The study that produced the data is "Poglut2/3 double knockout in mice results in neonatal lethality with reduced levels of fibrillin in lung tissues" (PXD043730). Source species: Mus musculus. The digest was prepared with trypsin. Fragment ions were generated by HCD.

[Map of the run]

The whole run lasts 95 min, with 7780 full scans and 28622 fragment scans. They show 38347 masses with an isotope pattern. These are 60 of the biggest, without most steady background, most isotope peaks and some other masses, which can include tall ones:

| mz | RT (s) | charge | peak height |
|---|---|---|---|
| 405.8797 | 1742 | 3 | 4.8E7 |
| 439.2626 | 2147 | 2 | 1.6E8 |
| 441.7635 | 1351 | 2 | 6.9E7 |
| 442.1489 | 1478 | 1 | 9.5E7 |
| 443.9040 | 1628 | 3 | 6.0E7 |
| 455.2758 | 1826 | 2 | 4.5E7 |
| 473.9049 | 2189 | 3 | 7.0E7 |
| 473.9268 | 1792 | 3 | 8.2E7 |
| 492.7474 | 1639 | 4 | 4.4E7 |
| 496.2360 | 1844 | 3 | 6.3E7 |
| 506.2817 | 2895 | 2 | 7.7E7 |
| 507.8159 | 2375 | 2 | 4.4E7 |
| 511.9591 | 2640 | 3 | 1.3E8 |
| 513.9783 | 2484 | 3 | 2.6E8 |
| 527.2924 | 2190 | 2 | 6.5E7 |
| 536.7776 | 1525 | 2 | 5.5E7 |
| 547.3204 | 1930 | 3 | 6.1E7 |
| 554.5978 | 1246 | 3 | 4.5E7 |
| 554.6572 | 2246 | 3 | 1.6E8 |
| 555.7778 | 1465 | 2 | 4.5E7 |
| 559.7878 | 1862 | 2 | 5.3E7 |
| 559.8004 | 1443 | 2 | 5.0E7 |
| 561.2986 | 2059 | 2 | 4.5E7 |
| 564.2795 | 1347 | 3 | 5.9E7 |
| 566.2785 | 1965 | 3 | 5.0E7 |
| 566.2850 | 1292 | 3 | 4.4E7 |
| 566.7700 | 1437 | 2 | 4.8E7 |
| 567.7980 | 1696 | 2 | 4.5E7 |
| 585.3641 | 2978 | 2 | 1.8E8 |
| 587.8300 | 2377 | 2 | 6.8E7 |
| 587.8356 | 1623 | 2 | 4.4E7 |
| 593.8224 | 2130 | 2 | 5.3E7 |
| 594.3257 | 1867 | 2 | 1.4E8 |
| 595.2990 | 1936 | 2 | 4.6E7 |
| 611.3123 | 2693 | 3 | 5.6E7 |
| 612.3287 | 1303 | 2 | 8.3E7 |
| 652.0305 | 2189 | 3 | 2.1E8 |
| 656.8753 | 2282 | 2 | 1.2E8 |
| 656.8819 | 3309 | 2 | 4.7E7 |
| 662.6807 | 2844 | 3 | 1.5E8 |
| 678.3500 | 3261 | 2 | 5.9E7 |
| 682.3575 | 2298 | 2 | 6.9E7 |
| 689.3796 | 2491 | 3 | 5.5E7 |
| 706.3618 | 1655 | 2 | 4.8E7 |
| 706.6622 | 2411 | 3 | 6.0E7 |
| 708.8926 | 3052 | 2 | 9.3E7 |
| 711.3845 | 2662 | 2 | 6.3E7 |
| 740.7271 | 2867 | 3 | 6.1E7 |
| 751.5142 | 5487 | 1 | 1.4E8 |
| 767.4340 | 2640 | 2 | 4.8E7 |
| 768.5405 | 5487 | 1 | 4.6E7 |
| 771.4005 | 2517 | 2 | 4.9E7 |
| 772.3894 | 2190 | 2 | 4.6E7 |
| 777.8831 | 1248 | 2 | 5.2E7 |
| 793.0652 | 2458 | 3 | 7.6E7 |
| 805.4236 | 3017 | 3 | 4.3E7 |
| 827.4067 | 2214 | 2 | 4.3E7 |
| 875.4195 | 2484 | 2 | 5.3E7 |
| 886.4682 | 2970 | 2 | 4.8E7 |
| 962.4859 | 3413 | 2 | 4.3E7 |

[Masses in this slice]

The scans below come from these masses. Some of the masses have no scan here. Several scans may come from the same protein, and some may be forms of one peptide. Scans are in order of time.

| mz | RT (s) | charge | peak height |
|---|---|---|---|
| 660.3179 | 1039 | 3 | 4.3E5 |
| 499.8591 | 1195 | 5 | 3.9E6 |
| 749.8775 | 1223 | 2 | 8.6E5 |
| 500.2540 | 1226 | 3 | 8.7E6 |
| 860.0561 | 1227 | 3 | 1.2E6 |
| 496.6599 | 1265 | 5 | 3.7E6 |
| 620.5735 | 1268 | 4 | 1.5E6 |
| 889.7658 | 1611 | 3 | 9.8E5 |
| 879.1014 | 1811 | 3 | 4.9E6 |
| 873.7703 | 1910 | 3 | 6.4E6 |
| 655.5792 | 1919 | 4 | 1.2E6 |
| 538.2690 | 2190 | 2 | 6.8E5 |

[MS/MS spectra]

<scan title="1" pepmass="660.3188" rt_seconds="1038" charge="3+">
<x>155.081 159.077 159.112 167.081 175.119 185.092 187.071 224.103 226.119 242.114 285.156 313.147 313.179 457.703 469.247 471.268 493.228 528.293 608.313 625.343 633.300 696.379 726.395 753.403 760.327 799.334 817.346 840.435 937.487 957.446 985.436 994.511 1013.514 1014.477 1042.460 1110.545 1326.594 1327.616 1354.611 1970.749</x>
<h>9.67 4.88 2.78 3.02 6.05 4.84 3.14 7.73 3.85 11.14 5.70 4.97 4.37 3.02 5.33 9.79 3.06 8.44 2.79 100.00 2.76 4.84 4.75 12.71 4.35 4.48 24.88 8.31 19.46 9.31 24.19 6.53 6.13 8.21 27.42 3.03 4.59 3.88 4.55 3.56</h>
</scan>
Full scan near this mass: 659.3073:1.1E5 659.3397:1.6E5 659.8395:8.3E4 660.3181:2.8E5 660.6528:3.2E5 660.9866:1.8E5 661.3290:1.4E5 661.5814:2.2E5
Shortlist:
* [+57.0215]-SGDRGETGPAGPSGAPGPAGAR, probability 0.65
Explained peaks: 175.119: y1, 471.268: y5, 528.293: y6, 625.343: y7, 313.179: y7++, 696.379: y8, 753.403: y9, 840.435: y10, 937.487: y11, 469.247: y11++, 994.511: y12, 760.327: b7, 817.346: b8, 457.703: b9++, 985.436: b10, 493.228: b10++, 1042.460: b11, 1354.611: b15, 608.313: y7-NH3, 799.334: b8-H2O, 957.446: a10, 155.081: internal GP, 159.077: internal TG, 167.081: internal PS-H2O, 185.092: internal PS, 187.071: internal GE, 224.103: internal GPS-H2O, 226.119: internal GPA, 242.114: internal GPS

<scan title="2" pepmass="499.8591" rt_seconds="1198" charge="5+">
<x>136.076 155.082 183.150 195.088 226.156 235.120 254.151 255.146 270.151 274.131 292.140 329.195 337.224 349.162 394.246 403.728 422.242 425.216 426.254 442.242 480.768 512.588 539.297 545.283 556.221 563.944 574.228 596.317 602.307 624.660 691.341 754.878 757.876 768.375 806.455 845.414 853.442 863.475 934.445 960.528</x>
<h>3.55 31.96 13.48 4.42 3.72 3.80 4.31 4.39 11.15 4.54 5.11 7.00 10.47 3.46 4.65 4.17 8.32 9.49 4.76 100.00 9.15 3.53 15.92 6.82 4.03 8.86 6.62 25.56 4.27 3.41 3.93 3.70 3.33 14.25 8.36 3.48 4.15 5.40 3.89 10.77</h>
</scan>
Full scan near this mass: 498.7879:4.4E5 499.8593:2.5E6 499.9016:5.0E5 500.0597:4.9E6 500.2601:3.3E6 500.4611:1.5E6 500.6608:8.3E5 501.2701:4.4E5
Shortlist:
* GPVGPHGPPGKDGTSGHPGPIGPP[+15.9949]GPR, probability 0.75
Explained peaks: 329.195: y3, 442.242: y4, 539.297: y5, 270.151: y5++, 596.317: y6, 806.455: y8, 403.728: y8++, 863.475: y9, 960.528: y10, 480.768: y10++, 757.876: y16++, 155.082: b2, 254.151: b3, 545.283: b6, 602.307: b7, 853.442: b10, 768.375: b17++, 512.588: b17+++, 845.414: b19++, 563.944: b19+++, 255.146: y2-NH3, 425.216: y4-NH3, 226.156: a3, 195.088: internal HG, 235.120: internal PH, 292.140: internal GPH, 349.162: internal GPHG, 422.242: internal PGPIG

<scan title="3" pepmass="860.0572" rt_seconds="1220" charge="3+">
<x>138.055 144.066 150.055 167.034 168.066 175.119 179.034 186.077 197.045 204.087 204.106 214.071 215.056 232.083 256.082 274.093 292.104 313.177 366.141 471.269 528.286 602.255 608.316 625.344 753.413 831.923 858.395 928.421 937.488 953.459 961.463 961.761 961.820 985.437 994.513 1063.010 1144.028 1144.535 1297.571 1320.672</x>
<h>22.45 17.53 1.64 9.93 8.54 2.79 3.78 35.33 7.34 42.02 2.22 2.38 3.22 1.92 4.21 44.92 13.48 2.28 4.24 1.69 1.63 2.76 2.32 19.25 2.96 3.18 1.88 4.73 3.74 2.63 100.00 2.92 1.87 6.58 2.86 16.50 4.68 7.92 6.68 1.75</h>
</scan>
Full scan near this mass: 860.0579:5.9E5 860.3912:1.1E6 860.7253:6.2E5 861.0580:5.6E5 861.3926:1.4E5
Shortlist:
* SGDRGETGPAGPSGAPGPAGAR and O-linked sugar of composition HexNAc1Hex1NeuAc1 (+656.228 Da), position not fixed by the fragments, probability 0.90
Explained peaks: 175.119: y1, 471.269: y5, 528.286: y6, 625.344: y7, 313.177: y7++, 937.488: y11, 994.513: y12, 1320.672: y16, 831.923: y19++, 602.255: b6, 928.421: b10, 985.437: b11, 1297.571: b15, 608.316: y7-NH3, 138.055: HexNAc fragment, 144.066: HexNAc fragment, 168.066: HexNAc-2H2O, 186.077: HexNAc-H2O, 204.087: HexNAc, 274.093: NeuAc-H2O, 292.104: NeuAc, 366.141: HexHexNAc, 961.463: Y0++, 1063.010: Y1++

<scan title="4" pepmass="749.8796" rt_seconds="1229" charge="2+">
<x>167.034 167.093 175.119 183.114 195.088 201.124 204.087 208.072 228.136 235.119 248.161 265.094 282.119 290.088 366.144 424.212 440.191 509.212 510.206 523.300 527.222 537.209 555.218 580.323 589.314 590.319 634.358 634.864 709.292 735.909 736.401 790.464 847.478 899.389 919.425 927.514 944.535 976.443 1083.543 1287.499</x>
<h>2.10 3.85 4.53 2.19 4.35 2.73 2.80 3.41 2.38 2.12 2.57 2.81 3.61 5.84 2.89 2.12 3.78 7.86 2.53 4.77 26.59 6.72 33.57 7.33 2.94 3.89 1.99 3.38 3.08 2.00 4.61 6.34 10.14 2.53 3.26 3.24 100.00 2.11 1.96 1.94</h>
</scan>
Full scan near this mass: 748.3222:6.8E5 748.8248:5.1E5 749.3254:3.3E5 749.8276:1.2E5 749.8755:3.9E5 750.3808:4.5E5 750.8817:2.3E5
Shortlist:
* DGTSGHPGPIGPPGPR, probability 0.90
Explained peaks: 175.119: y1, 523.300: y5, 580.323: y6, 790.464: y8, 847.478: y9, 944.535: y10, 555.218: b6, 709.292: b8, 919.425: b10, 976.443: b11, 927.514: y10-NH3, 537.209: b6-H2O, 527.222: a6, 167.093: internal GH-CO, 195.088: internal GH, 235.119: internal HP, 282.119: internal SGH

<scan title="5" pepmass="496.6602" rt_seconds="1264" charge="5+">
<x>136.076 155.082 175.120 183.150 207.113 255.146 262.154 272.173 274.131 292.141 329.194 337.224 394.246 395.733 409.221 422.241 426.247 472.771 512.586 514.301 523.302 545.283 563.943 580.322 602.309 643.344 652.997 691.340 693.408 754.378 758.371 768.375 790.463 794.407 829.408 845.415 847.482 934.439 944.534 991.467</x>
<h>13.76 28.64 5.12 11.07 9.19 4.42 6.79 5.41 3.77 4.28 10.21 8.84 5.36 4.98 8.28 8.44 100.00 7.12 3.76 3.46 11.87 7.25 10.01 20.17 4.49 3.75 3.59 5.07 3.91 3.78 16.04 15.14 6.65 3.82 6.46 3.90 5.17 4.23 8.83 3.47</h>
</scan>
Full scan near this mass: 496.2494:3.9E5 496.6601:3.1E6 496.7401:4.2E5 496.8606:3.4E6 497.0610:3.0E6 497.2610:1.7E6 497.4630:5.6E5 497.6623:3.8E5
Against scan 4, the neutral mass is about 980.52 Da heavier. The peaks in common include scan 4's y1, y5, y6, y8, y9 and y10.
Shortlist:
* GPVGPHGPPGKDGTSGHPGPIGPPGPR, probability 0.99
Explained peaks: 175.120: y1, 272.173: y2, 329.194: y3, 426.247: y4, 523.302: y5, 262.154: y5++, 580.322: y6, 693.408: y7, 790.463: y8, 395.733: y8++, 847.482: y9, 944.534: y10, 472.771: y10++, 409.221: y13+++, 155.082: b2, 545.283: b6, 602.309: b7, 768.375: b17++, 512.586: b17+++, 845.415: b19++, 563.943: b19+++, 652.997: b22+++, 255.146: y2-NH3, 292.141: internal GPH, 422.241: internal PGPIG
Likely also present: YADEEIPR (2+, m/z 496.74): 514.301: y4, 643.344: y5, 758.371: y6, 829.408: y7

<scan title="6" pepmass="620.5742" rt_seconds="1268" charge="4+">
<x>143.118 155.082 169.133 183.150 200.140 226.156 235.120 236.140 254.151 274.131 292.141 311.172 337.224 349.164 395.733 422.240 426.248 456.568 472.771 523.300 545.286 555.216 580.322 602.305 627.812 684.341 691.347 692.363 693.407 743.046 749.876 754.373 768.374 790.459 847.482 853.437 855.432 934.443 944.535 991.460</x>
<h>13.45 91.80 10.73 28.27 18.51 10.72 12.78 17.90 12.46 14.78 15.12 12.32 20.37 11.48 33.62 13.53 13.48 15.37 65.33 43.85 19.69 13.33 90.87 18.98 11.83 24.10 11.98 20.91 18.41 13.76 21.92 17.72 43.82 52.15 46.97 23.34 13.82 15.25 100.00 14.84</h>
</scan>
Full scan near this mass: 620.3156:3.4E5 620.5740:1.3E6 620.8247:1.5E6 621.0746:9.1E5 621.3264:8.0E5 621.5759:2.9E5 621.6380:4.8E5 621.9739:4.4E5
Same neutral mass as scan 5, at another charge and at about the same time. Shared peaks include scan 5's y5, y6, y7, y8, y8++, y9, y10 and y10++.
Shortlist:
* GPVGPHGPPGKDGTSGHPGPIGPPGPR, probability 0.99
Explained peaks: 426.248: y4, 523.300: y5, 580.322: y6, 693.407: y7, 790.459: y8, 395.733: y8++, 847.482: y9, 944.535: y10, 472.771: y10++, 692.363: y15++, 749.876: y16++, 155.082: b2, 254.151: b3, 311.172: b4, 545.286: b6, 602.305: b7, 853.437: b10, 627.812: b14++, 768.374: b17++, 236.140: b3-H2O, 226.156: a3, 235.120: internal PH, 292.141: internal GPH, 349.164: internal GPHG, 422.240: internal PGPIG

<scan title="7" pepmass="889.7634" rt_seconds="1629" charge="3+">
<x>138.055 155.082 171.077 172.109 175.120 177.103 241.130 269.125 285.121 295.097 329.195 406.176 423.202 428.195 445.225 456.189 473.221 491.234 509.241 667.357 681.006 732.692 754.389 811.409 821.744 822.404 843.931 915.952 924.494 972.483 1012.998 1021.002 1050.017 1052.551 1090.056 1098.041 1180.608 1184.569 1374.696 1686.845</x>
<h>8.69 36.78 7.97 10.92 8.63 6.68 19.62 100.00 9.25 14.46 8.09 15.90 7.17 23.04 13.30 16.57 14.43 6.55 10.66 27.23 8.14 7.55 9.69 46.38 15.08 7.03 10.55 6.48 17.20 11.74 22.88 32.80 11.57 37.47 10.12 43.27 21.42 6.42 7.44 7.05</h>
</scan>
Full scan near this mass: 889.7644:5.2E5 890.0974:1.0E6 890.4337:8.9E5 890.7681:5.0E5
Shortlist:
* GFPGNPGPP[+15.9949]GSP[+15.9949]GAAGHQGAIGSP[+15.9949]GPAGPR, probability 0.35
Explained peaks: 175.120: y1, 329.195: y3, 667.357: y7, 754.389: y8, 811.409: y9, 924.494: y10, 1052.551: y12, 1180.608: y13, 1374.696: y15, 1686.845: y19, 843.931: y19++, 915.952: y21++, 972.483: y22++, 1021.002: y23++, 1098.041: y25++, 473.221: b5, 456.189: b5-NH3, 177.103: a2, 445.225: a5, 155.082: internal PG, 171.077: internal P[+15.9949]G, 269.125: internal PGN, 423.202: internal PGNPG, 509.241: internal PGPP[+15.9949]GS

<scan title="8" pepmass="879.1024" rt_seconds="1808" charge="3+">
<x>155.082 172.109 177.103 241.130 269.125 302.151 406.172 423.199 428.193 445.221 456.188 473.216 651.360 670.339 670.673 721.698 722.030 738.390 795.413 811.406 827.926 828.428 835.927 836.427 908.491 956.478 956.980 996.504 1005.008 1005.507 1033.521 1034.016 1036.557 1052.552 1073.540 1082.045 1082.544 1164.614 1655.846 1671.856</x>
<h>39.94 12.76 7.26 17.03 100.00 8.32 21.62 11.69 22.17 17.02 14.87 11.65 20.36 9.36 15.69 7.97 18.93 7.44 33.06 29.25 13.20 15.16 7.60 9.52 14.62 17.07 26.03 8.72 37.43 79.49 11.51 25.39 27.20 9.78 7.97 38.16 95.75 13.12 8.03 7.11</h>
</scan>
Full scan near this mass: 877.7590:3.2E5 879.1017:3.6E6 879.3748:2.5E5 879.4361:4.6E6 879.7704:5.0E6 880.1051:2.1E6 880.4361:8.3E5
Shortlist:
* GFPGNPGPP[+15.9949]GSPGAAGHQGAIGSPGPAGPR, probability 0.25
* GFPGNPGPPGSP[+15.9949]GAAGHQGAIGSPGPAGPR, probability 0.10
Explained peaks (first sequence): 651.360: y7, 738.390: y8, 795.413: y9, 908.491: y10, 1036.557: y12, 1164.614: y13, 827.926: y19++, 956.478: y22++, 1005.008: y23++, 1033.521: y24++, 1082.045: y25++, 302.151: b3, 473.216: b5, 456.188: b5-NH3, 177.103: a2, 445.221: a5, 269.125: internal PGN, 423.199: internal PGNPG, 828.428: y19++ M+1, 956.980: y22++ M+1, 1005.507: y23++ M+1, 1034.016: y24++ M+1, 1082.544: y25++ M+1

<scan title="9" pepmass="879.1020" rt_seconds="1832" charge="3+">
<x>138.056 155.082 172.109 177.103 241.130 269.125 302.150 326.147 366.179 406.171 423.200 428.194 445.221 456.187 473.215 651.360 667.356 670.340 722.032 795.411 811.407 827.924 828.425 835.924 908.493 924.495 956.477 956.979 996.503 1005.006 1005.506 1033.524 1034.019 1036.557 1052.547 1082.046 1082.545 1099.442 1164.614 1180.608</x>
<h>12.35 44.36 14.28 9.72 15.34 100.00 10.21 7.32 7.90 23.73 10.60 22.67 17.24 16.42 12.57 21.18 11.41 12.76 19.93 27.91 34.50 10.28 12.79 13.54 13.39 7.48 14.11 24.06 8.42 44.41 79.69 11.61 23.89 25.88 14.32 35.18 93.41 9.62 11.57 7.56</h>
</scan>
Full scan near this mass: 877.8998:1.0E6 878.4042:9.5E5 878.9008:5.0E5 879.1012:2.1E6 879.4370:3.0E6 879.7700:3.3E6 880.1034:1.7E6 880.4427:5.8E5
Shortlist:
* GFPGNPGPPGSP[+15.9949]GAAGHQGAIGSPGPAGPR, probability 0.20
* GFPGNPGPP[+15.9949]GSPGAAGHQGAIGSPGPAGPR, probability 0.10
Explained peaks (first sequence): 651.360: y7, 795.411: y9, 908.493: y10, 1036.557: y12, 1164.614: y13, 835.924: y19++, 956.477: y22++, 1005.006: y23++, 1033.524: y24++, 1082.046: y25++, 302.150: b3, 473.215: b5, 456.187: b5-NH3, 177.103: a2, 445.221: a5, 269.125: internal PGN, 326.147: internal GNPG, 366.179: internal PGNP, 423.200: internal PGNPG, 956.979: y22++ M+1, 1005.506: y23++ M+1, 1034.019: y24++ M+1

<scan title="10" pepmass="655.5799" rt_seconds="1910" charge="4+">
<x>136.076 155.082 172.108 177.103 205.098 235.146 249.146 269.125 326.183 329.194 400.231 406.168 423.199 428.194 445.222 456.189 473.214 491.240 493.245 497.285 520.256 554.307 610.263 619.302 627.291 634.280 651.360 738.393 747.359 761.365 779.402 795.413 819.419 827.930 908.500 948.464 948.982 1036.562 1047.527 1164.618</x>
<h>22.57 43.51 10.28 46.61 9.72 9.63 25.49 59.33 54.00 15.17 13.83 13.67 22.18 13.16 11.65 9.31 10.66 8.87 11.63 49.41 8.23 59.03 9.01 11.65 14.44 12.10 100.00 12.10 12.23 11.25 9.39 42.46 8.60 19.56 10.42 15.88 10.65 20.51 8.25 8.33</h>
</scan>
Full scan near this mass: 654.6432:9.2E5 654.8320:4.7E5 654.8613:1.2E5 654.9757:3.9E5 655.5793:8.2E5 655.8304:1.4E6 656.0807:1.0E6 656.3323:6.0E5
Shortlist:
* GFPGNPGPPGSPGAAGHQGAIGSPGPAGPR, probability 0.99
Explained peaks: 329.194: y3, 400.231: y4, 497.285: y5, 249.146: y5++, 554.307: y6, 651.360: y7, 326.183: y7++, 738.393: y8, 795.413: y9, 908.500: y10, 1036.562: y12, 1164.618: y13, 779.402: y18++, 827.930: y19++, 205.098: b2, 473.214: b5, 627.291: b7, 819.419: y19-NH3++, 456.189: b5-NH3, 610.263: b7-NH3, 177.103: a2, 445.222: a5, 155.082: internal PG, 269.125: internal PGN, 423.199: internal PGNPG, 491.240: internal PGAAGH, 493.245: internal PGPPGS, 520.256: internal PGNPGP

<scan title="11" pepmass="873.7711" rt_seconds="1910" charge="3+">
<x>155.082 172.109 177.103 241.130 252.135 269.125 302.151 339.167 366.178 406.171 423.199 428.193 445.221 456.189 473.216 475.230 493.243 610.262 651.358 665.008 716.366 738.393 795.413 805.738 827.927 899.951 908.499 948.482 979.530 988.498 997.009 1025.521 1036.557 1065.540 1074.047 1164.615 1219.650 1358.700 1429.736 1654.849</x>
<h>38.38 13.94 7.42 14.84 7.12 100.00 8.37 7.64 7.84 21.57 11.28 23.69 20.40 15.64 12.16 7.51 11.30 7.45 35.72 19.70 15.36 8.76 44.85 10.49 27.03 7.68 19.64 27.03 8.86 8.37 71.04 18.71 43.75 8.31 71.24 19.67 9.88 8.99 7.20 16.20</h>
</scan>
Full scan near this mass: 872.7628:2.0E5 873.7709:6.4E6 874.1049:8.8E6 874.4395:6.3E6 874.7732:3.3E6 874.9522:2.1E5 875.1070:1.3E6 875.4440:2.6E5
The same neutral mass as scan 10, in a different charge state and at about the same time. Shared peaks include scan 10's b5, y7, y8, y9, y10, y12, y13 and y19++.
Shortlist:
* GFPGNPGPPGSPGAAGHQGAIGSPGPAGPR, probability 0.99
Explained peaks: 651.358: y7, 738.393: y8, 795.413: y9, 908.499: y10, 979.530: y11, 1036.557: y12, 1164.615: y13, 1358.700: y15, 1429.736: y16, 1654.849: y19, 827.927: y19++, 899.951: y21++, 948.482: y22++, 997.009: y23++, 1025.521: y24++, 1074.047: y25++, 805.738: y28+++, 302.151: b3, 473.216: b5, 988.498: y23-NH3++, 1065.540: y25-NH3++, 456.189: b5-NH3, 610.262: b7-NH3, 177.103: a2, 445.221: a5, 155.082: internal PG, 252.135: internal PGP, 269.125: internal PGN, 339.167: internal PPGS, 366.178: internal PGNP, 423.199: internal PGNPG, 493.243: internal PGPPGS

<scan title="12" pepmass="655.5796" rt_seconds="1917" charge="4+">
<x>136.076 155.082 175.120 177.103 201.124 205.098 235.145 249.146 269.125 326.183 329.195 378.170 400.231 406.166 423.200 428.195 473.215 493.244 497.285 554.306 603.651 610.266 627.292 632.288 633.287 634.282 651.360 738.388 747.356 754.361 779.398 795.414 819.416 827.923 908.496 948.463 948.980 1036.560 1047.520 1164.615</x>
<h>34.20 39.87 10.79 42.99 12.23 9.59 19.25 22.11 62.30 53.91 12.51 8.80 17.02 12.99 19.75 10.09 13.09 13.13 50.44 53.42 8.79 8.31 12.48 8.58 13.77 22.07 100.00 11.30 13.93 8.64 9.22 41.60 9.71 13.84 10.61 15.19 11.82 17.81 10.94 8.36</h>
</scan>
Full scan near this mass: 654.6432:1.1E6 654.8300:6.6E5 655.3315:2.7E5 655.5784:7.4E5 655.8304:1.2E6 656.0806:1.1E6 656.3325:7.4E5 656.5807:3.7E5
Same precursor as scan 10 and at about the same time. Shared peaks include that scan's y7++, y8, y9, y10, y12, y13, y18++ and y19++.
Shortlist:
* GFPGNPGPPGSPGAAGHQGAIGSPGPAGPR, probability 0.99
Explained peaks: 175.120: y1, 329.195: y3, 400.231: y4, 497.285: y5, 249.146: y5++, 554.306: y6, 651.360: y7, 326.183: y7++, 738.388: y8, 795.414: y9, 908.496: y10, 1036.560: y12, 1164.615: y13, 779.398: y18++, 827.923: y19++, 205.098: b2, 473.215: b5, 627.292: b7, 819.416: y19-NH3++, 610.266: b7-NH3, 177.103: a2, 155.082: internal PG, 269.125: internal PGN, 423.200: internal PGNPG, 493.244: internal PGPPGS

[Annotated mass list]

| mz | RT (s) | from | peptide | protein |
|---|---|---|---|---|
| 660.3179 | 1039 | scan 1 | [+57.0215]-SGDRGETGPAGPSGAPGPAGAR (uncertain) | Col3a1, if the peptide is right |
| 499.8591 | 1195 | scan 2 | GPVGPHGPPGKDGTSGHPGPIGPP[+15.9949]GPR (uncertain) | Col3a1, if the peptide is right |
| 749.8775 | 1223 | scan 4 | DGTSGHPGPIGPPGPR | Col3a1 |
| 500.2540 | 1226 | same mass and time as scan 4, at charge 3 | DGTSGHPGPIGPPGPR | Col3a1 |
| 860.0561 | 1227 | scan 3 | SGDRGETGPAGPSGAPGPAGAR with O-linked sugar of composition HexNAc1Hex1NeuAc1 (+656.228 Da) (unlocalised) | Col3a1 |
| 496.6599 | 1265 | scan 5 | GPVGPHGPPGKDGTSGHPGPIGPPGPR | Col3a1 |
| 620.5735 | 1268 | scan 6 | GPVGPHGPPGKDGTSGHPGPIGPPGPR | Col3a1 |
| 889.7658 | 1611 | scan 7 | GFPGNPGPP[+15.9949]GSP[+15.9949]GAAGHQGAIGSP[+15.9949]GPAGPR (only a guess) | Col3a1, if the peptide is right |
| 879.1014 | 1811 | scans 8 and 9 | GFPGNPGPP[+15.9949]GSPGAAGHQGAIGSPGPAGPR (only a guess) | Col3a1, if the peptide is right |
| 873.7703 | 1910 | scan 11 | GFPGNPGPPGSPGAAGHQGAIGSPGPAGPR | Col3a1 |
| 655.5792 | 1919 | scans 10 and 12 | GFPGNPGPPGSPGAAGHQGAIGSPGPAGPR | Col3a1 |
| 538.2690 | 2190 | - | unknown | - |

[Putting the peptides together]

- Scans 3, 4, 5, 6, 10, 11 and 12: 4 peptides of Collagen alpha-1(III) chain (Col3a1, P08121). These scans cover residues 1060-1081 and 1109-1165 of its 1464 residues. Scans 1, 2, 7, 8 and 9 may belong here too.